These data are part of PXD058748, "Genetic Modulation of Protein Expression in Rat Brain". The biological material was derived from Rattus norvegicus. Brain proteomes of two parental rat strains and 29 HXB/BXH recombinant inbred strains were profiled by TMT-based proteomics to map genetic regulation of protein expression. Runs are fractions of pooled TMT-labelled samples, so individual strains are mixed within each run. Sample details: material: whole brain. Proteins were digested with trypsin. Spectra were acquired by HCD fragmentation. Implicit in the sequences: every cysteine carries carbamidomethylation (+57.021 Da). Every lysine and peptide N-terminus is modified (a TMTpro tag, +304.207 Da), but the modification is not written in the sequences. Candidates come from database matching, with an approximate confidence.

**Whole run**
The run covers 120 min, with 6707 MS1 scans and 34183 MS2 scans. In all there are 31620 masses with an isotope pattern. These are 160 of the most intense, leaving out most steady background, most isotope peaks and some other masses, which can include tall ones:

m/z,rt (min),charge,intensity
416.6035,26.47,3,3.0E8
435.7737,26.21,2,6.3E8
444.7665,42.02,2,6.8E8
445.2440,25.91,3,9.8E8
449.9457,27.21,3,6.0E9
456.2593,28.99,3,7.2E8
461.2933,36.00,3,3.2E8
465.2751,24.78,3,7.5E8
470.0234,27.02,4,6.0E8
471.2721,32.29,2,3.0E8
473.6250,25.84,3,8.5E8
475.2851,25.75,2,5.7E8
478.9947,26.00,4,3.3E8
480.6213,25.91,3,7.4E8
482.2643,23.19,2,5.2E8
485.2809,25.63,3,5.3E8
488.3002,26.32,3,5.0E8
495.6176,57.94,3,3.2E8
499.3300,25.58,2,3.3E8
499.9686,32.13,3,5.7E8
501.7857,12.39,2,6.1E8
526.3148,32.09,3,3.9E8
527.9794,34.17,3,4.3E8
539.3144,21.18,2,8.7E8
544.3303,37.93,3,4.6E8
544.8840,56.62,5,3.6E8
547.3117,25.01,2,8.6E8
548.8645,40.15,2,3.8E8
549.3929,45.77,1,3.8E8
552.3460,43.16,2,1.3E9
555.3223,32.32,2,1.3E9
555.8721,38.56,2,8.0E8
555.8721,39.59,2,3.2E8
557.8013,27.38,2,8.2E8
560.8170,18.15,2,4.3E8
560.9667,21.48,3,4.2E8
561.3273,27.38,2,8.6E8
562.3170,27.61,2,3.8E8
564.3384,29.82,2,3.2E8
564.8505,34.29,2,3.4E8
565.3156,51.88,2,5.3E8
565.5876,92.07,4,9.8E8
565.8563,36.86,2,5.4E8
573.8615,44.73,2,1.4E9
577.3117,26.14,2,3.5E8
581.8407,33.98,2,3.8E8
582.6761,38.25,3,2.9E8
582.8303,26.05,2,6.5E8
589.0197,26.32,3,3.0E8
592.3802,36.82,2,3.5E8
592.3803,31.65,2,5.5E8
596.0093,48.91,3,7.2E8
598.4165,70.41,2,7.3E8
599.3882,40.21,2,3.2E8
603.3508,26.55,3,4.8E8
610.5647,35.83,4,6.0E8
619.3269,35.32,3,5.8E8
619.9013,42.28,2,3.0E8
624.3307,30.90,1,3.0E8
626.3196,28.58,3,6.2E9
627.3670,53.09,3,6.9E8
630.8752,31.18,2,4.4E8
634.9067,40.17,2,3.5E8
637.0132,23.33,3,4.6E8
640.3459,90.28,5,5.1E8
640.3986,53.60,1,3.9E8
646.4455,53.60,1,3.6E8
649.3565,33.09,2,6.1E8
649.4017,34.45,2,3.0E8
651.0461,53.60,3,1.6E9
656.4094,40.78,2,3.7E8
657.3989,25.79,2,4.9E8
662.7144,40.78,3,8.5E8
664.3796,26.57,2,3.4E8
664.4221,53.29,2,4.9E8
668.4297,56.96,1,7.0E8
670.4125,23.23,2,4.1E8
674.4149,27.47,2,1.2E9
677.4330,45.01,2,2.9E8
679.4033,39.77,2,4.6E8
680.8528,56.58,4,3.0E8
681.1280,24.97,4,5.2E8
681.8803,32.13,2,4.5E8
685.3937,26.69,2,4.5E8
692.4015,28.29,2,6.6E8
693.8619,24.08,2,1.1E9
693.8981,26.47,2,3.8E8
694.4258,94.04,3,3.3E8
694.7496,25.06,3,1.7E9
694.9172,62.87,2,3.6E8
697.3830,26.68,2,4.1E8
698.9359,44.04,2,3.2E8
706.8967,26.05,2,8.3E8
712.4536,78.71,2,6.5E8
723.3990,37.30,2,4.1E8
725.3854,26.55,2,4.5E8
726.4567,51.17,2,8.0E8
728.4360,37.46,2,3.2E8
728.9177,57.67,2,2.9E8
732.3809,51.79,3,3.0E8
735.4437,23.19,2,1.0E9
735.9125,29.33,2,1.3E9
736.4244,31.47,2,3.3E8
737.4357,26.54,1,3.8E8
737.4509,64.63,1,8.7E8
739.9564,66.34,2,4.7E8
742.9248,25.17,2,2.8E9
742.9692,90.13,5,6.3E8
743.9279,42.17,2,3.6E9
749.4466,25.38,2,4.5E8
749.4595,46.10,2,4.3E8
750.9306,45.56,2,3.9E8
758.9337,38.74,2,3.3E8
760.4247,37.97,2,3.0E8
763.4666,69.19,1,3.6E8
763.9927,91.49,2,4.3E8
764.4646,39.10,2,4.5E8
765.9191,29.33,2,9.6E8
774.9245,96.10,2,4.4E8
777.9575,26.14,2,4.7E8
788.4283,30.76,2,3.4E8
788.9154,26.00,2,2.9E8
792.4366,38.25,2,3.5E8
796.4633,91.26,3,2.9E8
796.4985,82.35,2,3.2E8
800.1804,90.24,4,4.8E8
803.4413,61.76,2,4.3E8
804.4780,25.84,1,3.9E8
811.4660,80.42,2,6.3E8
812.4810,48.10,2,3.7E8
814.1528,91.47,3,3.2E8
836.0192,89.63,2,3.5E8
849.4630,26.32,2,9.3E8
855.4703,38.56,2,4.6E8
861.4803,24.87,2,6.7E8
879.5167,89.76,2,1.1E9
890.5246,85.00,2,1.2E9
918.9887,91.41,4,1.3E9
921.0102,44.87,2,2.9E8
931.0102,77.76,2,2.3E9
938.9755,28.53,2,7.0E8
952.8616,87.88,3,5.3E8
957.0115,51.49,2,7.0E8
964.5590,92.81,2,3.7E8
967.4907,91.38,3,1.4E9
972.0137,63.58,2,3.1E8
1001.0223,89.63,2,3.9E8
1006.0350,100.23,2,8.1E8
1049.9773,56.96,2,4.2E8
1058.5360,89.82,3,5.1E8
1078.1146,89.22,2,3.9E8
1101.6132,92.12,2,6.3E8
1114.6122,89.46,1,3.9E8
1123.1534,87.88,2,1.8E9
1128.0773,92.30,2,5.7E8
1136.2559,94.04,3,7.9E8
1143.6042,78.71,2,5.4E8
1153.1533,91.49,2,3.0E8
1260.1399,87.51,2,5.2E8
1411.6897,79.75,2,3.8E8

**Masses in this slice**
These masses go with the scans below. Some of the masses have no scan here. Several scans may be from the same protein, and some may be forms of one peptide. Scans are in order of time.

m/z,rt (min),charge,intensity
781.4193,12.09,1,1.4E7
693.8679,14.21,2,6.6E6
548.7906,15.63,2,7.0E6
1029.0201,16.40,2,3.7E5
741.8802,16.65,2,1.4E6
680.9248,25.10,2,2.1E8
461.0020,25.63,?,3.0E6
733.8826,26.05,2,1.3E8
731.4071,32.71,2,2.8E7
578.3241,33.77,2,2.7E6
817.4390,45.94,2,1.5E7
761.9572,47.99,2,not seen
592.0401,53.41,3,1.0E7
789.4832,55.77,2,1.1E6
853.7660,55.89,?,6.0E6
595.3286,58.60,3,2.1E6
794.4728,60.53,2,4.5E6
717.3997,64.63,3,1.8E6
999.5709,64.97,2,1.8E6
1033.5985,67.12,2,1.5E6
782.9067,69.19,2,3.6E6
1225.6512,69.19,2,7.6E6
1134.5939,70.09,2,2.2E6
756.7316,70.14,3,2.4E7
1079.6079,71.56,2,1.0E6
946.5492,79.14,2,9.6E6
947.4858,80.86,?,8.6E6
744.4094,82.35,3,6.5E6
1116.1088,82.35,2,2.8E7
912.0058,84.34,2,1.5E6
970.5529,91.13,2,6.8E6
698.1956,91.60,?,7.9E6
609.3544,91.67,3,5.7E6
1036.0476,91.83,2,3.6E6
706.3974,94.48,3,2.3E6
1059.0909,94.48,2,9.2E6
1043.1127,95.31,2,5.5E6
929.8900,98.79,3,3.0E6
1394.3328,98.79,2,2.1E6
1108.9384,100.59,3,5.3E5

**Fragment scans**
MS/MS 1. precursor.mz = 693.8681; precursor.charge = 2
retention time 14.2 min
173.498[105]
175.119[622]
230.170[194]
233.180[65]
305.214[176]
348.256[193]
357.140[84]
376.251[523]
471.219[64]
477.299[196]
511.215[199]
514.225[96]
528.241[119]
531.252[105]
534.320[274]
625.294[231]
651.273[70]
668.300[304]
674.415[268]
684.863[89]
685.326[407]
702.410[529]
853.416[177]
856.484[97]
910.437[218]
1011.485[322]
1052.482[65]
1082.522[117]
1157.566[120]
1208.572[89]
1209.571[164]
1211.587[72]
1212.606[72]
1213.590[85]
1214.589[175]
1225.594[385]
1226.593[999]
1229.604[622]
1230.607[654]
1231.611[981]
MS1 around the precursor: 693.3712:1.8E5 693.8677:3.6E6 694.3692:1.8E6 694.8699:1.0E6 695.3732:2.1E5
Sequences that fit:
* ATGPAPGPSGDR	confident
Source protein: Microtubule-associated protein 6 (Map6, Q63560)
Ions assigned: 175.119 = y1, 702.410 = b5, 376.251 = b1, 685.326 = y7, 1011.485 = y11, 668.300 = y7-NH3, 534.320 = b3, 674.415 = a5, 910.437 = y10, 511.215 = int. PGPSGD, 477.299 = b2, 348.256 = a1, 853.416 = y9, 305.214 = tag ion, 531.252 = y5, 856.484 = b7, 514.225 = y5-NH3, 684.863 = prec-H2O^2, 357.140 = int. PSGD

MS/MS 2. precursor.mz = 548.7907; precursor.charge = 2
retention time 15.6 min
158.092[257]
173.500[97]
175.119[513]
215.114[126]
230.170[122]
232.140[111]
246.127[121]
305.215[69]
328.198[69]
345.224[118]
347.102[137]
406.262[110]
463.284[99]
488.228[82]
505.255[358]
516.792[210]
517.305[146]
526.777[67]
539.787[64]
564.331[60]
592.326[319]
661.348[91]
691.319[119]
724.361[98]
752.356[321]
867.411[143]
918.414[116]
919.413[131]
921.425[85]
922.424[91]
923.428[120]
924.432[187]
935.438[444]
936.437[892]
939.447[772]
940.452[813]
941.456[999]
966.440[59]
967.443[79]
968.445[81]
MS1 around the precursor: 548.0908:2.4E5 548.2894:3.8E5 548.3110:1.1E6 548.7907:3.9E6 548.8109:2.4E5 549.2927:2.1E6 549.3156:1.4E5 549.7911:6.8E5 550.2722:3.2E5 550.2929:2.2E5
Sequences that fit:
* TGECLGR	confident
Source protein: Apical junction component 1 homolog (Ajm1, D3ZTF0)
Ions assigned: 175.119 = y1, 505.255 = y4, 752.356 = b4, 592.326 = b3, 158.092 = y1-NH3, 347.102 = int. GEC, 215.114 = y2-NH3, 691.319 = y6, 345.224 = y3, 232.140 = y2, 406.262 = b1, 463.284 = b2, 724.361 = a4, 488.228 = y4-NH3, 305.215 = tag ion, 328.198 = y3-NH3, 539.787 = prec-H2O^2, 564.331 = a3

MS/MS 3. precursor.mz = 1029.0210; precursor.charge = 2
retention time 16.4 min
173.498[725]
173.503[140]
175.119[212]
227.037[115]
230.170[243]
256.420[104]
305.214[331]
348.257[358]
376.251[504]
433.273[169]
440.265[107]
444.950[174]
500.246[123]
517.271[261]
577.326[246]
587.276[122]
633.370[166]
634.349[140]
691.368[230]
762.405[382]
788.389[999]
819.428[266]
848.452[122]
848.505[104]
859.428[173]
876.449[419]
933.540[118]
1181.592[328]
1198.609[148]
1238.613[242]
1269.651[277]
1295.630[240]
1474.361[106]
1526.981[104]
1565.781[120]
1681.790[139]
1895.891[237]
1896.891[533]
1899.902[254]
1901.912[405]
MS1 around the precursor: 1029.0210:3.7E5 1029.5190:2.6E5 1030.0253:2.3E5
Sequences that fit:
* AGGSGGAGGPGPAAPSSPSSAR	confident
Source protein: ubiquitinyl hydrolase 1 (Usp31, D3ZU27)
Ions assigned: 788.389 = y8, 376.251 = b1, 876.449 = b9, 762.405 = b7, 348.257 = a1, 305.214 = tag ion, 1181.592 = y13, 1269.651 = b14, 819.428 = b8, 517.271 = y5, 577.326 = b4, 1238.613 = y14, 1295.630 = y15, 691.368 = b6, 175.119 = y1, 859.428 = y9, 433.273 = b2, 1198.609 = b13, 634.349 = b5, 1681.790 = y21, 500.246 = y5-NH3, 848.452 = a9, 587.276 = y6-NH3

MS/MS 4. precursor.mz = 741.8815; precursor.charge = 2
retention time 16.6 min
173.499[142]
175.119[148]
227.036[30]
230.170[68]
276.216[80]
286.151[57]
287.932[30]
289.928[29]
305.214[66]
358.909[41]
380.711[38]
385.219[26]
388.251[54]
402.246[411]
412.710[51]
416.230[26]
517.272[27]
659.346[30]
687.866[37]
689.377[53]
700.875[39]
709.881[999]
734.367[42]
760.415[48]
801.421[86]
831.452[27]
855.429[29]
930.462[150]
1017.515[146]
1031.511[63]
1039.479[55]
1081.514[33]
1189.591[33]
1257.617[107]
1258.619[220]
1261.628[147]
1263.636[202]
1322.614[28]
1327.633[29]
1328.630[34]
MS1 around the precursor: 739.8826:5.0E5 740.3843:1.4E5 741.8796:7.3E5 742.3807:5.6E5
Sequences that fit:
* M[Oxidation]TEAAAADVQR	confident
Source protein: Cytosolic non-specific dipeptidase (Cndp2, Q6Q0N1)
Ions assigned: 709.881 = prec-CH4SO^2, 402.246 = y3, 930.462 = y9, 175.119 = y1, 1017.515 = b8-CH4SO, 801.421 = y8, 305.214 = tag ion, 1031.511 = y10, 286.151 = y2-NH3, 689.377 = b4-CH4SO, 760.415 = b5-CH4SO, 1081.514 = b8, 659.346 = y6, 517.272 = y4, 831.452 = b6-CH4SO, 385.219 = y3-NH3

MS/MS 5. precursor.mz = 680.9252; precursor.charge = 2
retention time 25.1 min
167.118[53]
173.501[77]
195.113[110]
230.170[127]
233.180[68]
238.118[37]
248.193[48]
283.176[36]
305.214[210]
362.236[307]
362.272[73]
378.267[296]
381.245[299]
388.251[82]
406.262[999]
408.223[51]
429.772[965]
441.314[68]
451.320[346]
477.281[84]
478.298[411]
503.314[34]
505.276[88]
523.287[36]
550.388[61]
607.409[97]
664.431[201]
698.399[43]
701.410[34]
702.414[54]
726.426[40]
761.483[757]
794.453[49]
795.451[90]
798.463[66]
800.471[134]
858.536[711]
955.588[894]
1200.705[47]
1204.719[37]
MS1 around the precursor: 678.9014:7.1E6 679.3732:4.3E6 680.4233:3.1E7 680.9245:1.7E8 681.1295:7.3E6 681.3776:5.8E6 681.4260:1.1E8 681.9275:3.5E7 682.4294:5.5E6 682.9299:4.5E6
Sequences that fit:
* TPPPGGVK	confident
Source protein: Secretory carrier-associated membrane protein 1 (Scamp1, P56603)
Ions assigned: 406.262 = b1, 429.772 = y6^2, 955.588 = y7, 761.483 = y5, 858.536 = y6, 478.298 = y7^2, 451.320 = y1, 381.245 = y5^2, 378.267 = a1, 305.214 = tag ion, 664.431 = y4, 195.113 = int. PP, 607.409 = y3, 505.276 = int. PPPGGV, 550.388 = y2, 167.118 = int. PP-CO, 408.223 = int. PPGGV, 503.314 = b2

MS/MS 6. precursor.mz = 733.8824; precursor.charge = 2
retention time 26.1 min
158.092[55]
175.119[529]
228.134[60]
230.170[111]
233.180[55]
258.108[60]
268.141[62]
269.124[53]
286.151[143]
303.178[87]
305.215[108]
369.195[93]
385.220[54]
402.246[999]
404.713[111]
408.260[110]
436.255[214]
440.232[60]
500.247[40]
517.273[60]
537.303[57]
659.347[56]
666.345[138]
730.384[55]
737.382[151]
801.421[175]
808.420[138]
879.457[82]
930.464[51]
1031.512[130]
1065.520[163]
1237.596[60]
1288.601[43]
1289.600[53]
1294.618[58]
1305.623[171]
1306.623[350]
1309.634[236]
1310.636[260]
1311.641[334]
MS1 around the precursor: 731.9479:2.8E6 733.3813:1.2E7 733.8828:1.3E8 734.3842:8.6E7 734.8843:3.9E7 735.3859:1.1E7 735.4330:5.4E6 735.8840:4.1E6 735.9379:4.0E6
Against scan 4, this peptide measures about 16.00 Da lighter. Recurring here: scan 4's y1, y3, y4, y6, y8, y9 and y10. Moved by the same mass: scan 4's b8 to 1065.520.
Sequences that fit:
* MTEAAAADVQR	confident
Source protein: Cytosolic non-specific dipeptidase (Cndp2, Q6Q0N1)
Ions assigned: 402.246 = y3, 175.119 = y1, 436.255 = b1, 801.421 = y8, 1065.520 = b8, 737.382 = b4, 286.151 = y2-NH3, 808.420 = b5, 666.345 = b3, 1031.512 = y10, 408.260 = a1, 305.215 = tag ion, 303.178 = y2, 879.457 = b6, 258.108 = int. AAD, 517.273 = y4, 228.134 = int. VQ, 537.303 = b2, 659.347 = y6, 730.384 = y7, 158.092 = y1-NH3, 385.220 = y3-NH3, 930.464 = y9, 500.247 = y4-NH3

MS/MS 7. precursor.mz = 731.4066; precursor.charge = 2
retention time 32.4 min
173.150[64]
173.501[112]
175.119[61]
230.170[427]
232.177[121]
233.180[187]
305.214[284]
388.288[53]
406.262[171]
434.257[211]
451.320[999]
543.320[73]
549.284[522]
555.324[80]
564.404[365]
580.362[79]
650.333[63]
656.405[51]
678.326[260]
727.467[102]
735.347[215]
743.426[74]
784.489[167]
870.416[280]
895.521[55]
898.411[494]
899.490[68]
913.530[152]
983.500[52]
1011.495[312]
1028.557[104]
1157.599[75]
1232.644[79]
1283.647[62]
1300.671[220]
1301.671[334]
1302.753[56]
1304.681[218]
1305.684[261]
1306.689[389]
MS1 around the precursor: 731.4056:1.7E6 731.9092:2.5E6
Sequences that fit:
* EDEGYIK	confident
Source protein: Potassium voltage-gated channel subfamily A member 2 (Kcna2, P63142)
Ions assigned: 451.320 = y1, 549.284 = b2, 898.411 = b5, 564.404 = y2, 1011.495 = b6, 305.214 = tag ion, 870.416 = a5, 678.326 = b3, 735.347 = b4, 434.257 = b1, 406.262 = a1, 784.489 = y4, 913.530 = y5, 1028.557 = y6, 727.467 = y3, 650.333 = a3, 895.521 = y5-H2O, 983.500 = a6

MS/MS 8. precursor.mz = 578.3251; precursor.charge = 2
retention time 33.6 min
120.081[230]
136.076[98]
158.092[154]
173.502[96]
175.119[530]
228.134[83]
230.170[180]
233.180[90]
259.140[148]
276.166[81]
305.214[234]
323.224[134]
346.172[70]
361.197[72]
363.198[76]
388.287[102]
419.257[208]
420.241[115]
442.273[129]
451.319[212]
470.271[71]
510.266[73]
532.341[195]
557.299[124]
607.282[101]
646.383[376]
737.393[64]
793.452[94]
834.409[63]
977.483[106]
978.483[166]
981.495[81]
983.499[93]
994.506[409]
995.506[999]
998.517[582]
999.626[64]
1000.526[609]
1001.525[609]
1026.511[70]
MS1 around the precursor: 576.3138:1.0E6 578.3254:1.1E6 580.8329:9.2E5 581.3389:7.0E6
Sequences that fit:
* NLNFSTR	confident
Source protein: Neuronal cell adhesion molecule (Nrcam, P97686)
Ions assigned: 175.119 = y1, 646.383 = b3, 305.214 = tag ion, 120.081 = Imm-F, 419.257 = b1, 532.341 = b2, 158.092 = y1-NH3, 259.140 = y2-NH3, 607.282 = y5-NH3, 793.452 = b4, 276.166 = y2, 363.198 = y3, 510.266 = y4, 346.172 = y3-NH3, 737.393 = y6

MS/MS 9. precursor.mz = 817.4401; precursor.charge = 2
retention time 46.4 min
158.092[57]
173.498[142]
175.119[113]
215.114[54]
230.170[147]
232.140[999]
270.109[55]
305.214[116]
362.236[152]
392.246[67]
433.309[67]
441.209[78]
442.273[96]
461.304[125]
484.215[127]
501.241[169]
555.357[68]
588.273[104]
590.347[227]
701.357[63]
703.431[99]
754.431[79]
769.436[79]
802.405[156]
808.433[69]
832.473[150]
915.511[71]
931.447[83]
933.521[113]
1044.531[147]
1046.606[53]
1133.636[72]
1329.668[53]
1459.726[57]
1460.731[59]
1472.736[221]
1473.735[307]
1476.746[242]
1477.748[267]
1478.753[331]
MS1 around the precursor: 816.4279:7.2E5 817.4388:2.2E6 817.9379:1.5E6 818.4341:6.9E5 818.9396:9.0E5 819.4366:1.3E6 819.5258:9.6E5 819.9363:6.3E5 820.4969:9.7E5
Sequences that fit:
* GVEIETISPGDGR	confident
Source protein: Peptidyl-prolyl cis-trans isomerase FKBP1B (Fkbp1b, P97534)
Ions assigned: 232.140 = y2, 590.347 = b3, 501.241 = y5, 802.405 = y8, 362.236 = b1, 832.473 = b5, 1044.531 = y10, 484.215 = y5-NH3, 461.304 = b2, 305.214 = tag ion, 933.521 = b6, 175.119 = y1, 588.273 = y6, 703.431 = b4, 931.447 = y9, 1133.636 = b8, 915.511 = b6-H2O, 808.433 = prec-H2O^2, 433.309 = a2, 701.357 = y7, 158.092 = y1-NH3, 270.109 = int. PGD, 215.114 = y2-NH3, 1046.606 = b7

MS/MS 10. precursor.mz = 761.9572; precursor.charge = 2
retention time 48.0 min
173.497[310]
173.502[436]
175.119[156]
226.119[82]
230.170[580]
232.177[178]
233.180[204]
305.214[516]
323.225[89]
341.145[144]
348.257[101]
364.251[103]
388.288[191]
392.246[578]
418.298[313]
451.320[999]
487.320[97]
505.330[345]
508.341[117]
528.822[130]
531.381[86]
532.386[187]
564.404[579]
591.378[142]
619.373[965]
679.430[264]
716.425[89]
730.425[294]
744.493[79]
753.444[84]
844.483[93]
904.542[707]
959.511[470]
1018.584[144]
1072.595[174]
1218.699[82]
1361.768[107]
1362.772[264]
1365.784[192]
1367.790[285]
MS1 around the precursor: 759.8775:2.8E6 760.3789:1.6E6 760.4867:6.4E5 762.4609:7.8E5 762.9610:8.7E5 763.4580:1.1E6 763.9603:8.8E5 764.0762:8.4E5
Sequences that fit:
* SLNPQDIK	confident
Source protein: EH domain binding protein 1 (Ehbp1, F1LVX2)
Ions assigned: 451.320 = y1, 619.373 = b3, 904.542 = y5, 564.404 = y2, 392.246 = b1, 305.214 = tag ion, 959.511 = b6, 505.330 = b2, 679.430 = y3, 1072.595 = b7, 341.145 = int. PQD, 1018.584 = y6, 591.378 = a3, 364.251 = a1, 487.320 = b2-H2O, 844.483 = b5, 716.425 = b4, 753.444 = prec-NH3^2, 226.119 = int. PQ

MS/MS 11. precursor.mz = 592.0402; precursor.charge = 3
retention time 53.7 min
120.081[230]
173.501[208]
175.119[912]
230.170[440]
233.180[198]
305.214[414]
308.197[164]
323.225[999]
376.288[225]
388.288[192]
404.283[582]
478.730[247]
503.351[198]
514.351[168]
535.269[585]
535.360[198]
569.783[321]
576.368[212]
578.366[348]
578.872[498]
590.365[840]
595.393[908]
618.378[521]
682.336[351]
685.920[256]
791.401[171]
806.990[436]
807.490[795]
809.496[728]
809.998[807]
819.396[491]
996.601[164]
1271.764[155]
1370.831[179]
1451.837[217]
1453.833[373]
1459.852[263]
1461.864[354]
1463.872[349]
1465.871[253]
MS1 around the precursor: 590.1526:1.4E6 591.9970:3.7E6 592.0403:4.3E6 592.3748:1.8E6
Sequences that fit:
* VVDEKPPIIR	confident
Source protein: Apoptotic chromatin condensation inducer in the nucleus (Acin1, E9PST5)
Ions assigned: 175.119 = y1, 595.393 = y5, 590.365 = b5^2, 404.283 = b1, 618.378 = b3, 578.872 = y7^2, 305.214 = tag ion, 578.366 = y5-NH3, 685.920 = y9^2, 376.288 = a1, 503.351 = b2, 1370.831 = y9, 514.351 = y6^2, 308.197 = int. PPI, 1271.764 = y8

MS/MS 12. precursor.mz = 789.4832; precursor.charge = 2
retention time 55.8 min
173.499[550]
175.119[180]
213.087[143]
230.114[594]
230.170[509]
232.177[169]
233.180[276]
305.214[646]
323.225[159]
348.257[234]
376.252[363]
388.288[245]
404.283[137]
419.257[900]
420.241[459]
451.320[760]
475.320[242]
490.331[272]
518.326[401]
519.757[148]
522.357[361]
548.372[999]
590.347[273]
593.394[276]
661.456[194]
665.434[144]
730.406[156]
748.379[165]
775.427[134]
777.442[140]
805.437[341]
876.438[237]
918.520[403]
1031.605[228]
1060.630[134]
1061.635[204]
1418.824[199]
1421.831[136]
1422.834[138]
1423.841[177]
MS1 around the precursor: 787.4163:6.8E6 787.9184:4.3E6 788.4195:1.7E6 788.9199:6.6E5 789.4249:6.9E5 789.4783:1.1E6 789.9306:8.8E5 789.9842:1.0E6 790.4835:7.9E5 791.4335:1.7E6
Sequences that fit:
* NVPDALAAAK	probable
Source protein: PH domain leucine-rich repeat protein phosphatase 1 (Phlpp1, Q9WTR8)
Ions assigned: 419.257 = b1, 451.320 = y1, 305.214 = tag ion, 518.326 = b2, 522.357 = y2, 593.394 = y3, 490.331 = a2, 730.406 = b4, 1060.630 = y8
Probably co-isolated: AVDSQILPK (2+, m/z 789.99): 475.320 = b2, 548.372 = y2, 590.347 = b3, 661.456 = y3, 805.437 = b5, 918.520 = b6, 1031.605 = b7

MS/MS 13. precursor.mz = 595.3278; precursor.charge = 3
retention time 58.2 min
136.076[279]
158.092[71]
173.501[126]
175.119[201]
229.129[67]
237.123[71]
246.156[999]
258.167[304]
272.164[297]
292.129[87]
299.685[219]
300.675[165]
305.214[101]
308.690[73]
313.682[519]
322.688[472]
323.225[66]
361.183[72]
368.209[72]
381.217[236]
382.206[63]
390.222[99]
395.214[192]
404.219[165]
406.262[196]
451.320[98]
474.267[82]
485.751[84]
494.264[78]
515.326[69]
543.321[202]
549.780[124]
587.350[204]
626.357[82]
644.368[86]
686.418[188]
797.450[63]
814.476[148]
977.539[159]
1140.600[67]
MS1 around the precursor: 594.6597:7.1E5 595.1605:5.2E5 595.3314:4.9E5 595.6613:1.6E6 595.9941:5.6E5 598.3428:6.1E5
Sequences that fit:
* THTYYQVLIDAR	confident
Source protein: DNA polymerase delta interacting protein 2 (Poldip2, A0A8I6A984)
Ions assigned: 246.156 = y2, 313.682 = b3-H2O^2, 322.688 = b3^2, 272.164 = b2^2, 136.076 = Imm-Y, 587.350 = y5, 543.321 = b2, 175.119 = y1, 406.262 = b1, 395.214 = b4-H2O^2, 686.418 = y6, 404.219 = b4^2, 977.539 = y8, 814.476 = y7, 549.780 = b6^2, 305.214 = tag ion, 292.129 = int. YQ, 644.368 = b3, 485.751 = b5^2, 626.357 = b3-H2O, 474.267 = y4, 361.183 = y3, 158.092 = y1-NH3, 515.326 = a2, 1140.600 = y9, 229.129 = y2-NH3, 797.450 = y7-NH3

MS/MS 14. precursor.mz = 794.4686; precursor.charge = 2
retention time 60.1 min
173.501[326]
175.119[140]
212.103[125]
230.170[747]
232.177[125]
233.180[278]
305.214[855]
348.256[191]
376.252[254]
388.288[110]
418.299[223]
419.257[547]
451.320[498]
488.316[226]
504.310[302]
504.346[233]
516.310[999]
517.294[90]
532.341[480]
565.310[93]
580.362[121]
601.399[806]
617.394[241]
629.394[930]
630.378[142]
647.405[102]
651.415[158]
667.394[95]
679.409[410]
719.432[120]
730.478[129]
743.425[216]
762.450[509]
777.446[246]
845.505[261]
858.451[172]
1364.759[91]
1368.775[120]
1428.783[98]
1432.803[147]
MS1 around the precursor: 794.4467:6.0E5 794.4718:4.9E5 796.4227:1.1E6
Sequences that fit:
* AQLLDYEK	confident
Source protein: Glutamyl aminopeptidase (Enpep, P50123)
Ions assigned: 305.214 = tag ion, 451.320 = y1, 504.310 = b2, 845.505 = b5, 376.252 = b1, 617.394 = b3, 743.425 = y3, 348.256 = a1, 858.451 = y4, 730.478 = b4, 580.362 = y2

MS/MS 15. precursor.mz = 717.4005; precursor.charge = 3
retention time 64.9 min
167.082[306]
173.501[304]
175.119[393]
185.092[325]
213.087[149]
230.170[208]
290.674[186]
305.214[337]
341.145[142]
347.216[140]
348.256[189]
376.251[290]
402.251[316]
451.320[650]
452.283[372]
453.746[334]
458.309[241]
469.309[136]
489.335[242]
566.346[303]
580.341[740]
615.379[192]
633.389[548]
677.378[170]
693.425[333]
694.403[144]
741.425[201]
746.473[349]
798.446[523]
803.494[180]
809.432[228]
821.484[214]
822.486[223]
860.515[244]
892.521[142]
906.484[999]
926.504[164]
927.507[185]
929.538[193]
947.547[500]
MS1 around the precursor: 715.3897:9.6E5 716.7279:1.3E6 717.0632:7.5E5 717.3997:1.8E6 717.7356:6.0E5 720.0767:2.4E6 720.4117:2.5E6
Sequences that fit:
* ALGSLGGSPSLPDQDK	confident
Source protein: A-kinase anchor protein 12 (Akap12, Q5QD51)
Ions assigned: 906.484 = y5, 451.320 = y1, 633.389 = b4, 947.547 = b8, 746.473 = b5, 305.214 = tag ion, 453.746 = y5^2, 185.092 = int. SP, 167.082 = int. SP-H2O, 566.346 = y2, 376.251 = b1, 860.515 = b7, 489.335 = b2, 809.432 = y4, 929.538 = b8-H2O, 615.379 = b4-H2O, 348.256 = a1, 803.494 = b6, 677.378 = y3-NH3, 213.087 = int. PD, 694.403 = y3, 341.145 = int. PDQ
Probably co-isolated: FQLQATTQQGPGEAIVR (3+, m/z 716.73): 175.119 = y1, 458.309 = y4, 580.341 = b2, 693.425 = b3, 741.425 = y7, 798.446 = y8, 821.484 = b4, 892.521 = b5, 926.504 = y9

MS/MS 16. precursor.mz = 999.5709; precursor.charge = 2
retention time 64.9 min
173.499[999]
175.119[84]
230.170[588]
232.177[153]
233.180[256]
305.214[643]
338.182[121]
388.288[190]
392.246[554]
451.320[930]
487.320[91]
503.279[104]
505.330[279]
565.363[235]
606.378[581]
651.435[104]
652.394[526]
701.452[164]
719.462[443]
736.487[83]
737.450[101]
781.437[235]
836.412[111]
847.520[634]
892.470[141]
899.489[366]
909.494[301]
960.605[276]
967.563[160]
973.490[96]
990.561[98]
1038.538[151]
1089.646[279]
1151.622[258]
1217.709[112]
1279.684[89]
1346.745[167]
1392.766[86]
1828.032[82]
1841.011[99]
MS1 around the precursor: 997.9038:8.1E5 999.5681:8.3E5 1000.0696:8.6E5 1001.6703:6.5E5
Sequences that fit:
* SLTLQLEQESNK	confident
Source protein: Rho-associated protein kinase 1 (Rock1, Q63644)
Ions assigned: 451.320 = y1, 305.214 = tag ion, 847.520 = b5, 606.378 = b3, 392.246 = b1, 652.394 = y3, 719.462 = b4, 909.494 = y5, 1089.646 = b7, 505.330 = b2, 960.605 = b6, 1151.622 = y7, 565.363 = y2, 781.437 = y4, 1346.745 = b9, 701.452 = b4-H2O, 1038.538 = y6, 892.470 = y5-NH3, 1217.709 = b8, 990.561 = prec-H2O^2, 487.320 = b2-H2O, 1279.684 = y8, 1392.766 = y9

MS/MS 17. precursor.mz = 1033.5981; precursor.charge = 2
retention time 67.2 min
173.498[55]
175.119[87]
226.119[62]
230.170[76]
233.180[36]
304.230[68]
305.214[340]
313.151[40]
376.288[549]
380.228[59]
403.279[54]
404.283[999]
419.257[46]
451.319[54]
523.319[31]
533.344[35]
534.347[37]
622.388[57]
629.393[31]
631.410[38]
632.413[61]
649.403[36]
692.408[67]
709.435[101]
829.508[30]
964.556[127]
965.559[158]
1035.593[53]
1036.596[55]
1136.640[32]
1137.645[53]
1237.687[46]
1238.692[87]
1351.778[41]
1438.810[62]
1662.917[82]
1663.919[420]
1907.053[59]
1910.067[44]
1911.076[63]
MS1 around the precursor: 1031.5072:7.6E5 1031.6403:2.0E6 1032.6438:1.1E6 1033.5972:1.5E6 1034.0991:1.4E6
Sequences that fit:
* VPQSLTTAPASPPVLQR	confident
Source protein: Apical junction component 1 homolog (Ajm1, D3ZTF0)
Ions assigned: 404.283 = b1, 376.288 = a1, 305.214 = tag ion, 964.556 = y9, 709.435 = y6, 175.119 = y1, 1662.917 = y16, 692.408 = y6-NH3, 226.119 = int. PQ, 1036.596 = y10 13C, 1035.593 = y10, 1237.687 = y12, 313.151 = int. PQS, 1136.640 = y11, 629.393 = b3, 829.508 = b5

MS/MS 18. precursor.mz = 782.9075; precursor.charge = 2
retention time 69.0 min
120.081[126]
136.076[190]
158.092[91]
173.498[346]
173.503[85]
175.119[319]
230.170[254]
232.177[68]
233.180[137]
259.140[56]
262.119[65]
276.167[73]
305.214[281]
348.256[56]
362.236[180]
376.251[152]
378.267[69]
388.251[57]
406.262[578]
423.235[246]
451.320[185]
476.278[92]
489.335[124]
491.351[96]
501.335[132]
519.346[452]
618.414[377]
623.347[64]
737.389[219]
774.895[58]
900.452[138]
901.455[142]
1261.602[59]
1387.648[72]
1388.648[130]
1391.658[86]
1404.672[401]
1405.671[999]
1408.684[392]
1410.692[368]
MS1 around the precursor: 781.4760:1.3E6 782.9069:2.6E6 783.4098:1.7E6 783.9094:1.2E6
Sequences that fit:
* GNFNYIEFTR	confident
Source protein: Myosin regulatory light chain RLC-A (Rlc-a, P13832) (or a close relative)
Ions assigned: 175.119 = y1, 305.214 = tag ion, 423.235 = y3, 737.389 = b4, 136.076 = Imm-Y, 362.236 = b1, 901.455 = b5 13C, 900.452 = b5, 120.081 = Imm-F, 476.278 = b2, 158.092 = y1-NH3, 276.167 = y2, 623.347 = b3, 259.140 = y2-NH3

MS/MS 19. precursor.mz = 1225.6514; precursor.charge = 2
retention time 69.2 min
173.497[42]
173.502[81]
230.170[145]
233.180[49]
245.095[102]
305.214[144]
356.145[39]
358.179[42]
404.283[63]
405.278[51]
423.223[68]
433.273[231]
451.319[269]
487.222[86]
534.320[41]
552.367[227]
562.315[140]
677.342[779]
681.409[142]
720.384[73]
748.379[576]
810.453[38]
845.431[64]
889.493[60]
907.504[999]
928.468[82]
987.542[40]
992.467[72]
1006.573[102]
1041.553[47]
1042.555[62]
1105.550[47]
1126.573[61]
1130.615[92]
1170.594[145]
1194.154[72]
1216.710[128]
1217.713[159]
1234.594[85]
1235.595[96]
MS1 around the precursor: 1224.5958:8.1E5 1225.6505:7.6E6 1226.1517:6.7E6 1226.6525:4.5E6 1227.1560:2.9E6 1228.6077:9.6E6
Sequences that fit:
* QEDAPM[Oxidation]IEPLVPEETK	confident
Source protein: Erythrocyte membrane protein band 4.1-like 3 (Epb41l3, A6KF70)
Ions assigned: 907.504 = y5, 677.342 = b3, 748.379 = b4, 451.319 = y1, 433.273 = b1, 552.367 = y2, 1217.713 = y8 13C, 1170.594 = b8-CH4SO, 305.214 = tag ion, 681.409 = y3, 562.315 = b2, 1216.710 = y8, 1006.573 = y6, 245.095 = int. PM[Oxidation], 1235.595 = b8 13C, 487.222 = int. PM[Oxidation]IE, 1234.594 = b8, 928.468 = b6-CH4SO, 720.384 = a4, 992.467 = b6, 845.431 = b5, 889.493 = y5-H2O, 405.278 = a1, 1105.550 = b7, 1041.553 = b7-CH4SO, 358.179 = int. PM[Oxidation]I, 534.320 = a2, 356.145 = int. PEE, 810.453 = y4

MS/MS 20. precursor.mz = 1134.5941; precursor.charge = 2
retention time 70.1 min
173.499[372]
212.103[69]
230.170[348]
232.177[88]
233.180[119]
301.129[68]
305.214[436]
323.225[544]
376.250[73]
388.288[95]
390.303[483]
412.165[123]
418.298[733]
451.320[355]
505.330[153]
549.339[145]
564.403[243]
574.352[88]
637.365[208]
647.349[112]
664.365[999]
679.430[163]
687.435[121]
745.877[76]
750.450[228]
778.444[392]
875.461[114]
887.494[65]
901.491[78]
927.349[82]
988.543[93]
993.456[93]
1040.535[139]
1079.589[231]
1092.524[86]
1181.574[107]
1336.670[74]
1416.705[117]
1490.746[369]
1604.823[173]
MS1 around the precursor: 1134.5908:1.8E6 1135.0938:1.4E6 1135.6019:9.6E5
Sequences that fit:
* LSCIPGPCPTSDDLK	confident
Source protein: Bridge-like lipid transfer protein family member 1 (Bltp1, F1LVK0)
Ions assigned: 418.298 = b1, 390.303 = a1, 305.214 = tag ion, 778.444 = b4, 1490.746 = y11, 451.320 = y1, 564.403 = y2, 1079.589 = y7, 750.450 = a4, 637.365 = a3, 679.430 = y3, 505.330 = b2, 412.165 = int. PGPC, 647.349 = b3-H2O, 745.877 = y11^2, 1336.670 = y9

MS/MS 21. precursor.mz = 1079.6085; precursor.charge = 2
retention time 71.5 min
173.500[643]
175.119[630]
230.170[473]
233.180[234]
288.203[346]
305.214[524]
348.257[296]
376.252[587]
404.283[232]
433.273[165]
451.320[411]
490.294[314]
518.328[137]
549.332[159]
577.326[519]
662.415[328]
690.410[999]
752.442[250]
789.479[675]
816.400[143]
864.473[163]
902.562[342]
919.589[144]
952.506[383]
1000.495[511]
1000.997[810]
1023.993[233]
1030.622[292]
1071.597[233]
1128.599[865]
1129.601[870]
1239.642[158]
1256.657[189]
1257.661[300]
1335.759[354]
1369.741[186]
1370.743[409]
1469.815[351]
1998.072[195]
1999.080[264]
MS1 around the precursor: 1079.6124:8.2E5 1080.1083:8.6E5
Sequences that fit:
* ANSLVLQPISQSQAEIR	confident
Source protein: Putative pre-mRNA-splicing factor ATP-dependent RNA helicase DHX32 (Dhx32, A6HX39)
Ions assigned: 690.410 = b4, 1129.601 = y10 13C, 1128.599 = y10, 789.479 = b5, 175.119 = y1, 376.252 = b1, 305.214 = tag ion, 577.326 = b3, 288.203 = y2, 902.562 = b6, 662.415 = a4, 490.294 = b2, 348.257 = a1, 1030.622 = b7, 1256.657 = y11, 1369.741 = y12, 549.332 = a3, 1239.642 = y11-NH3

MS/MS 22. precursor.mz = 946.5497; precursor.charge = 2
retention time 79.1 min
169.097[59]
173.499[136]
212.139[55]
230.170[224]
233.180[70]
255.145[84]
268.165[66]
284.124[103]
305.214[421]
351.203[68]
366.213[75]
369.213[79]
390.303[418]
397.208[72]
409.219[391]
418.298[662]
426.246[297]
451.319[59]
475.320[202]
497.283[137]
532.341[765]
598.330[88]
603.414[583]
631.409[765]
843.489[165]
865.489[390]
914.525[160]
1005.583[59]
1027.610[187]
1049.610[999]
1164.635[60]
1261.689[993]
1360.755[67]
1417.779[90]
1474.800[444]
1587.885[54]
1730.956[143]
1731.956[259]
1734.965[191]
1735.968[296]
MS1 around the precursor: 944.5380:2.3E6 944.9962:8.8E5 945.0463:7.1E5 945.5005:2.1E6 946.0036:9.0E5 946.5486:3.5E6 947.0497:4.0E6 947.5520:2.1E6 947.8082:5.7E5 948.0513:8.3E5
Sequences that fit:
* IGGVPDALPAVTAPGPR	confident
Source protein: RCG53787 (Pdcd2l, A6JA87)
Ions assigned: 1049.610 = y11, 1261.689 = y13, 532.341 = b3, 631.409 = b4, 418.298 = b1, 603.414 = a4, 1474.800 = y16, 305.214 = tag ion, 390.303 = a1, 409.219 = y4-NH3, 865.489 = y9, 426.246 = y4, 475.320 = b2, 1027.610 = b8, 843.489 = b6, 914.525 = b7, 497.283 = y5, 284.124 = int. PDA, 1417.779 = y15, 598.330 = y6, 255.145 = y2-NH3, 369.213 = int. PAVT, 397.208 = int. PDAL, 1360.755 = y14, 268.165 = int. PAV, 1164.635 = y12, 169.097 = int. PA

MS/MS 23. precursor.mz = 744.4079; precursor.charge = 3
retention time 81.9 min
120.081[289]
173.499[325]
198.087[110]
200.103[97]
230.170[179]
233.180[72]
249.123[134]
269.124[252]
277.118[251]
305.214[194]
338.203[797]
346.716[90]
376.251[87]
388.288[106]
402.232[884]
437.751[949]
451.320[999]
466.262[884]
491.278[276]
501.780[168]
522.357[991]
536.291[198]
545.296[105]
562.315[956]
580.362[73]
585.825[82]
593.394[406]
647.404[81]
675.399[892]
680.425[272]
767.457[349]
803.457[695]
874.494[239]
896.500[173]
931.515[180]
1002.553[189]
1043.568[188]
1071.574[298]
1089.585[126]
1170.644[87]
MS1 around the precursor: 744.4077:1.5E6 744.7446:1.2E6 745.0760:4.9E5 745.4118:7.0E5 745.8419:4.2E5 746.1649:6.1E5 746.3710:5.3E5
Sequences that fit:
* ADALQAGASVFESSAAK	confident
Source protein: Vesicle-associated membrane protein 1 (Vamp1, Q63666)
Ions assigned: 451.320 = y1, 522.357 = y2, 562.315 = b3, 675.399 = b4, 803.457 = b5, 593.394 = y3, 767.457 = y5, 1071.574 = b9-H2O, 120.081 = Imm-F, 491.278 = b2, 680.425 = y4, 277.118 = int. FE, 874.494 = b6, 305.214 = tag ion, 1002.553 = b8, 1043.568 = y7, 931.515 = b7, 896.500 = y6, 249.123 = int. FE-CO, 1089.585 = b9, 200.103 = int. QA, 376.251 = b1, 1170.644 = b10-H2O, 647.404 = a4

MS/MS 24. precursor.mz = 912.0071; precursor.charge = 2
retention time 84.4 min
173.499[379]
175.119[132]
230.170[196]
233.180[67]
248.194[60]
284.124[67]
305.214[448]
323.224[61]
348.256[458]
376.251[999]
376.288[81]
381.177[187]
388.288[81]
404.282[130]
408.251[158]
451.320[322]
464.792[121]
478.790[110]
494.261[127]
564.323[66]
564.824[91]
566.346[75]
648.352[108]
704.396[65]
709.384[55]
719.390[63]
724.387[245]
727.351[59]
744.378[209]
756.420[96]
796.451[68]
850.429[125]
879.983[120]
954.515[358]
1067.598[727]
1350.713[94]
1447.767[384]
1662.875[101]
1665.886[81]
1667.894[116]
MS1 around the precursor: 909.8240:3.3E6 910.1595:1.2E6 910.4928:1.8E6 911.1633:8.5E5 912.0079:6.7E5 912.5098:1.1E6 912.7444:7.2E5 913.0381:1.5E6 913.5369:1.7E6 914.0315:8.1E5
Sequences that fit:
* APPADLPLPGGAWTR	probable
Source protein: PH domain leucine-rich repeat protein phosphatase 1 (Phlpp1, Q9WTR8)
Ions assigned: 376.251 = b1, 1067.598 = y10, 348.256 = a1, 305.214 = tag ion, 1447.767 = y14, 954.515 = y9, 724.387 = y14^2, 744.378 = y7, 381.177 = int. PPAD, 175.119 = y1, 494.261 = int. PPADL, 756.420 = b5, 1350.713 = y13, 284.124 = int. PAD, 727.351 = y7-NH3

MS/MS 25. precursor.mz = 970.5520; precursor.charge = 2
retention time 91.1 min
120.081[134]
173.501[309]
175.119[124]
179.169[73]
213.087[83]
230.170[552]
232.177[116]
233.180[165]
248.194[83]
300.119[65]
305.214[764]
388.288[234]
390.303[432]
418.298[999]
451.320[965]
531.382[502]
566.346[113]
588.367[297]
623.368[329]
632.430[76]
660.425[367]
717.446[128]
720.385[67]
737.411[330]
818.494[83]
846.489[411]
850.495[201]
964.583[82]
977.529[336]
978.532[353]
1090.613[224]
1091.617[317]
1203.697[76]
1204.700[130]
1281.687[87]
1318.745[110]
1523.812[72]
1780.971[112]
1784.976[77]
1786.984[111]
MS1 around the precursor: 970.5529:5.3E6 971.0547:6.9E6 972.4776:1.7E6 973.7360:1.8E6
Sequences that fit:
* LLEGEMLLNGDK	confident
Source protein: Queuosine 5'-phosphate N-glycosylase/hydrolase (Qng1, A6KAK3)
Ions assigned: 418.298 = b1, 451.320 = y1, 305.214 = tag ion, 531.382 = b2, 390.303 = a1, 846.489 = b5, 660.425 = b3, 978.532 = b6 13C, 977.529 = b6, 737.411 = y4, 623.368 = y3, 1090.613 = b7, 850.495 = y5, 717.446 = b4, 566.346 = y2, 818.494 = a5, 1203.697 = b8, 632.430 = a3, 720.385 = y4-NH3

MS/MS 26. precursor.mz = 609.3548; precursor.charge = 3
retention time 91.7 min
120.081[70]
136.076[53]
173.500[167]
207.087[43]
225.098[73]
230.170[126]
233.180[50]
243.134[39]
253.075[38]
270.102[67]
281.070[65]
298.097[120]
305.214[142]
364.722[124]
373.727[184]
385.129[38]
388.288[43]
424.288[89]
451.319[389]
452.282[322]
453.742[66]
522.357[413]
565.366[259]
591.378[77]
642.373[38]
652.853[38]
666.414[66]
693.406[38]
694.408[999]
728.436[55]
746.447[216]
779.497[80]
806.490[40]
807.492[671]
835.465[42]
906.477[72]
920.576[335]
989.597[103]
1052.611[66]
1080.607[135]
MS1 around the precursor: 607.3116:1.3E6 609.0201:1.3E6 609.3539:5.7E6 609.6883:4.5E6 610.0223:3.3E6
Sequences that fit:
* FLELLCHSAK	confident
Source protein: Podocalyxin (Podxl, Q9WTQ2)
Ions assigned: 694.408 = b3, 807.492 = b4, 522.357 = y2, 451.319 = y1, 920.576 = b5, 452.282 = b1, 565.366 = b2, 746.447 = y4, 373.727 = y4^2, 305.214 = tag ion, 1080.607 = b6, 364.722 = y4-H2O^2, 298.097 = int. CH, 424.288 = a1, 779.497 = a4, 591.378 = y3-H2O, 225.098 = int. HS, 906.477 = y5, 120.081 = Imm-F, 270.102 = int. CH-CO, 1052.611 = a6, 666.414 = a3, 453.742 = y5^2, 728.436 = y4-H2O, 207.087 = int. HS-H2O, 243.134 = int. LE, 652.853 = b8^2, 385.129 = int. CHS

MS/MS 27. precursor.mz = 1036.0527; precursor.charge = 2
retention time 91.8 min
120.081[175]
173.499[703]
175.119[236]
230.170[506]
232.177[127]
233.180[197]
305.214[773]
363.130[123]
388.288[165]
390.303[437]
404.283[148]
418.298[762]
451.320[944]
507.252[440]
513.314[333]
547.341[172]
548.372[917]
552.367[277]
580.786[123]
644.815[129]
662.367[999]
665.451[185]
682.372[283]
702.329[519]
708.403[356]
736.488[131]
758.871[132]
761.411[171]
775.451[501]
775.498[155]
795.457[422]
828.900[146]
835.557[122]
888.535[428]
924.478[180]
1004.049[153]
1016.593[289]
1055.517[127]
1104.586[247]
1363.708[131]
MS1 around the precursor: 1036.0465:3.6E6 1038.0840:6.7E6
Sequences that fit:
* LEDIIQMTDCPK	confident
Source protein: Ras-specific guanine nucleotide-releasing factor 2 (Rasgrf2, Q99JE4)
Ions assigned: 662.367 = b3, 451.320 = y1, 548.372 = y2, 305.214 = tag ion, 418.298 = b1, 775.451 = b4, 390.303 = a1, 888.535 = b5, 708.403 = y3, 1016.593 = b6, 924.478 = y5, 547.341 = b2, 1363.708 = b9, 1055.517 = y6

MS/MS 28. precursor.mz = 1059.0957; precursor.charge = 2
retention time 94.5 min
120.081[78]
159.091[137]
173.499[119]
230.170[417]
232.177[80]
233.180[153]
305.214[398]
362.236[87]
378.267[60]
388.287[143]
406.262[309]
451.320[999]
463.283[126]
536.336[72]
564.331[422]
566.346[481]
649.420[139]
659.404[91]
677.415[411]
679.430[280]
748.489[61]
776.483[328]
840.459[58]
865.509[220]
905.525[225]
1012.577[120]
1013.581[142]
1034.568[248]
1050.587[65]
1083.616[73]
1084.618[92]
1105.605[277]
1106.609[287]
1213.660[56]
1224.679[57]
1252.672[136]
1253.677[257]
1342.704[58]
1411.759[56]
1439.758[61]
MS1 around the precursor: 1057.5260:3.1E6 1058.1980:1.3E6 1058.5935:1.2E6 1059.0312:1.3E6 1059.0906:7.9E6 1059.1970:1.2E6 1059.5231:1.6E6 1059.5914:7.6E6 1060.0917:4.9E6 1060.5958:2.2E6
Sequences that fit:
* TGTLVEEAFWIDK	confident
Source protein: Apoptotic chromatin condensation inducer in the nucleus (Acin1, E9PST5)
Ions assigned: 451.320 = y1, 566.346 = y2, 564.331 = b3, 677.415 = b4, 305.214 = tag ion, 776.483 = b5, 406.262 = b1, 1106.609 = b8 13C, 679.430 = y3, 1105.605 = b8, 1034.568 = b7, 905.525 = b6, 865.509 = y4, 1013.581 = y5 13C, 649.420 = a4, 159.091 = Imm-W, 1252.672 = b9, 463.283 = b2, 1012.577 = y5, 1084.618 = y6 13C, 659.404 = b4-H2O, 120.081 = Imm-F, 1083.616 = y6, 536.336 = a3, 1050.587 = prec-NH3^2, 748.489 = a5, 378.267 = a1, 1224.679 = a9

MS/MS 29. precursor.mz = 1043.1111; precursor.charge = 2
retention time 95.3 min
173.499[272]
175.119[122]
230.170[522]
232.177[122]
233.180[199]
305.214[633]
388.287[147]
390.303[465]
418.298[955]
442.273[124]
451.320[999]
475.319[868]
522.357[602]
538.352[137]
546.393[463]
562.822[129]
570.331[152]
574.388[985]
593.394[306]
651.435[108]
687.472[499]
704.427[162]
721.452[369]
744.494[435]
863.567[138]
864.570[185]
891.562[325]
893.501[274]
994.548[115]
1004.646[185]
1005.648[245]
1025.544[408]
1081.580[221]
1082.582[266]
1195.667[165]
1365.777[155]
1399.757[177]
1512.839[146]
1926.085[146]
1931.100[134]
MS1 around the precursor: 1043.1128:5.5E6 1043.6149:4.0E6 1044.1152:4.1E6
Sequences that fit:
* LGVLGFLSTGDQAAK	confident
Source protein: Neuroligin-1 (Nlgn1, Q62765) (or a close relative)
Ions assigned: 451.320 = y1, 574.388 = b3, 418.298 = b1, 475.319 = b2, 305.214 = tag ion, 522.357 = y2, 687.472 = b4, 390.303 = a1, 546.393 = a3, 744.494 = b5, 721.452 = y4, 891.562 = b6, 593.394 = y3, 893.501 = y6, 1082.582 = y8 13C, 1081.580 = y8, 1004.646 = b7, 704.427 = y4-NH3, 863.567 = a6, 994.548 = y7

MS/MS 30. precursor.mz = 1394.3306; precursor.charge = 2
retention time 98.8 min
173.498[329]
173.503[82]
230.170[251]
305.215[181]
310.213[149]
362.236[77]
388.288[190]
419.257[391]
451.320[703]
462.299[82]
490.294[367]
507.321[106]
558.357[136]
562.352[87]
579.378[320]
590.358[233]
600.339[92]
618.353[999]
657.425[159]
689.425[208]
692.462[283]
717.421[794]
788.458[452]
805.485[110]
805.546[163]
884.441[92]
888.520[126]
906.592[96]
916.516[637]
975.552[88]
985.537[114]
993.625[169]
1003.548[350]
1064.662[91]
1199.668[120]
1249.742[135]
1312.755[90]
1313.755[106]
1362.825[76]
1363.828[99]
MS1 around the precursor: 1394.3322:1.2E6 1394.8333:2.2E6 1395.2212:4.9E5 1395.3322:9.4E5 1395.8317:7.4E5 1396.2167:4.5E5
Sequences that fit:
* NAQVAQSPVLLLGGAASTLLQK	confident
Source protein: 2-hydroxyacyl-CoA lyase 2 (Ilvbl, A6K931)
Ions assigned: 618.353 = b3, 717.421 = b4, 451.320 = y1, 916.516 = b6, 788.458 = b5, 419.257 = b1, 490.294 = b2, 1003.548 = b7, 579.378 = y2, 692.462 = y3, 590.358 = a3, 689.425 = a4, 305.215 = tag ion, 993.625 = y6, 805.546 = y4, 310.213 = int. PVL, 1249.742 = y10, 888.520 = a6, 1199.668 = b9, 985.537 = b7-H2O, 1313.755 = b10 13C, 1363.828 = y11 13C, 906.592 = y5, 600.339 = b3-H2O, 1064.662 = y7, 1312.755 = b10, 975.552 = a7, 562.352 = y2-NH3, 462.299 = a2, 1362.825 = y11

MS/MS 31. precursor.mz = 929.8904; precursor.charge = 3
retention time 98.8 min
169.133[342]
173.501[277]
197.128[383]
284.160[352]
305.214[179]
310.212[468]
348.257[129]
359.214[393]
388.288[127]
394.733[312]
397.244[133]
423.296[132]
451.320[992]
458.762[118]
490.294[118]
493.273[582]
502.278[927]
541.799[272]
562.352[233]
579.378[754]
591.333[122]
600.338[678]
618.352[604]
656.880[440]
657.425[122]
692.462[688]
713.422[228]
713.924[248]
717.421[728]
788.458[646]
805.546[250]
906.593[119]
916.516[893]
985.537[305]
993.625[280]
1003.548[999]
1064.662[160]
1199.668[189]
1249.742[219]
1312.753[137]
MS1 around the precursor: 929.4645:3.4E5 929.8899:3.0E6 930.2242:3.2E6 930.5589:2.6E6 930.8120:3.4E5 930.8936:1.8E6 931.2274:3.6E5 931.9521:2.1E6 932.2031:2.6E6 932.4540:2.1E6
The same neutral mass as scan 30, in a different charge state and at about the same time. Shared peaks include that scan's y1, y2, y3, y4, y5, y6, y7 and y10.
Sequences that fit:
* NAQVAQSPVLLLGGAASTLLQK	confident
Source protein: 2-hydroxyacyl-CoA lyase 2 (Ilvbl, A6K931)
Ions assigned: 1003.548 = b7, 451.320 = y1, 916.516 = b6, 579.378 = y2, 717.421 = b4, 692.462 = y3, 600.338 = b3-H2O, 788.458 = b5, 618.352 = b3, 310.212 = int. PVL, 197.128 = int. PV, 284.160 = int. SPV, 169.133 = int. PV-CO, 985.537 = b7-H2O, 993.625 = y6, 805.546 = y4, 562.352 = y2-NH3, 1249.742 = y10, 1199.668 = b9, 305.214 = tag ion, 1064.662 = y7, 1312.753 = b10, 397.244 = int. SPVL, 423.296 = int. PVLL, 906.593 = y5, 490.294 = b2

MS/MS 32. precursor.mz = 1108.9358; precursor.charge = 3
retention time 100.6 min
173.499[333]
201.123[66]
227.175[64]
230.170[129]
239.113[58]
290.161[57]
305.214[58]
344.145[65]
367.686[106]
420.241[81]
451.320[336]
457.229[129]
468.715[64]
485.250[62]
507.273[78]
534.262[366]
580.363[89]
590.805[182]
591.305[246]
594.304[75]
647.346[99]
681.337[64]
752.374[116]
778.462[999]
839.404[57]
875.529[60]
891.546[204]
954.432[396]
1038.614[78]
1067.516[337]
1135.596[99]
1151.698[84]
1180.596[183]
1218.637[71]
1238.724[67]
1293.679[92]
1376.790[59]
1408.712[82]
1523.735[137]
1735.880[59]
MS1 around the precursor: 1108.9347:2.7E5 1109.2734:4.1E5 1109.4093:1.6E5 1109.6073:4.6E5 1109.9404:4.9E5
Sequences that fit:
* DSSSASDILLDDIVLTHSLFLPTEK	confident
Source protein: Rap guanine nucleotide exchange factor like 1 (Rapgefl1, A0A8J8XFA0)
Ions assigned: 778.462 = y4, 954.432 = b7, 1067.516 = b8, 451.320 = y1, 891.546 = y5, 1180.596 = b9, 1523.735 = b12, 457.229 = int. LLDD, 752.374 = b5, 1293.679 = b10, 580.363 = y2, 1151.698 = y7, 1408.712 = b11, 420.241 = b1, 1038.614 = y6, 507.273 = b2, 594.304 = b3, 1238.724 = y8, 201.123 = int. SL, 344.145 = int. LDD, 681.337 = b4, 227.175 = int. IL, 485.250 = int. HSLF, 1735.880 = b14, 239.113 = int. TH, 305.214 = tag ion, 839.404 = b6

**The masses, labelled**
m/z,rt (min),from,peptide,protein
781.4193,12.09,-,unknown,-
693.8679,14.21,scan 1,ATGPAPGPSGDR,Map6
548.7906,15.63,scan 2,TGECLGR,Ajm1
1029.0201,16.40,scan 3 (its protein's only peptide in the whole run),AGGSGGAGGPGPAAPSSPSSAR,Usp31 (rests on one peptide)
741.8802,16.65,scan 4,M[Oxidation]TEAAAADVQR,Cndp2
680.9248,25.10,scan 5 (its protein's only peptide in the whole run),TPPPGGVK,Scamp1 (rests on one peptide)
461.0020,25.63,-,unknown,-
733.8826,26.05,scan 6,MTEAAAADVQR,Cndp2
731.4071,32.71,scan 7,EDEGYIK,Kcna2
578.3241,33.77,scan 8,NLNFSTR,Nrcam
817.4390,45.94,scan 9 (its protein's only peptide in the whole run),GVEIETISPGDGR,Fkbp1b (rests on one peptide)
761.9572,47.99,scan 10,SLNPQDIK,Ehbp1
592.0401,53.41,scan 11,VVDEKPPIIR,Acin1
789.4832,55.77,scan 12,NVPDALAAAK,Phlpp1
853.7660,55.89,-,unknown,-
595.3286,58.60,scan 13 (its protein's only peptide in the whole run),THTYYQVLIDAR,Poldip2 (rests on one peptide)
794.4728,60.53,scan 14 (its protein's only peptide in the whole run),AQLLDYEK,Enpep (rests on one peptide)
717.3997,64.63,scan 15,ALGSLGGSPSLPDQDK,Akap12
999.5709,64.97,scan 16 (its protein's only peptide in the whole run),SLTLQLEQESNK,Rock1 (rests on one peptide)
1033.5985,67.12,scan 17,VPQSLTTAPASPPVLQR,Ajm1
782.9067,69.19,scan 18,GNFNYIEFTR,Rlc-a (or a close relative)
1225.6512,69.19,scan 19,QEDAPM[Oxidation]IEPLVPEETK,Epb41l3
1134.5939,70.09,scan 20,LSCIPGPCPTSDDLK,Bltp1
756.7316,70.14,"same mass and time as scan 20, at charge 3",LSCIPGPCPTSDDLK,Bltp1
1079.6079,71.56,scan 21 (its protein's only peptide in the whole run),ANSLVLQPISQSQAEIR,Dhx32 (rests on one peptide)
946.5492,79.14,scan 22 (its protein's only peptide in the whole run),IGGVPDALPAVTAPGPR,Pdcd2l (rests on one peptide)
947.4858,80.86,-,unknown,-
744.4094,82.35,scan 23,ADALQAGASVFESSAAK,Vamp1
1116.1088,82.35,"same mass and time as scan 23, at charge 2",ADALQAGASVFESSAAK,Vamp1
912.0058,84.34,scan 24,APPADLPLPGGAWTR,Phlpp1
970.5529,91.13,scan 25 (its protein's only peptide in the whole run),LLEGEMLLNGDK,Qng1 (rests on one peptide)
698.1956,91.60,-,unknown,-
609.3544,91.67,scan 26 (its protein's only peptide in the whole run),FLELLCHSAK,Podxl (rests on one peptide)
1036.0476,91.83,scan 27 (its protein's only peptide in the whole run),LEDIIQMTDCPK,Rasgrf2 (rests on one peptide)
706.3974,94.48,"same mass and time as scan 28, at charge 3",TGTLVEEAFWIDK,Acin1
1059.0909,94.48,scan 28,TGTLVEEAFWIDK,Acin1
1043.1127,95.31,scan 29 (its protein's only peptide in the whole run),LGVLGFLSTGDQAAK,Nlgn1 (or a close relative) (rests on one peptide)
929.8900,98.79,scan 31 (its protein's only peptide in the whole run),NAQVAQSPVLLLGGAASTLLQK,Ilvbl (rests on one peptide)
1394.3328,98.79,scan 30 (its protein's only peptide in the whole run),NAQVAQSPVLLLGGAASTLLQK,Ilvbl (rests on one peptide)
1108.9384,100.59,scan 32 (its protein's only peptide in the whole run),DSSSASDILLDDIVLTHSLFLPTEK,Rapgefl1 (rests on one peptide)

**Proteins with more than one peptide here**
- Scans 2 and 17: 2 peptides of Apical junction component 1 homolog (Ajm1, D3ZTF0). These scans cover residues 99-115 and 519-525 of its 974 residues.
- Scans 11 and 28: 2 peptides of Apoptotic chromatin condensation inducer in the nucleus (Acin1, E9PST5). These scans cover residues 320-329 and 1035-1047 of its 1339 residues.
- Scans 12 and 24: 2 peptides of PH domain leucine-rich repeat protein phosphatase 1 (Phlpp1, Q9WTR8). These scans cover residues 265-279 and 1354-1363 of its 1696 residues.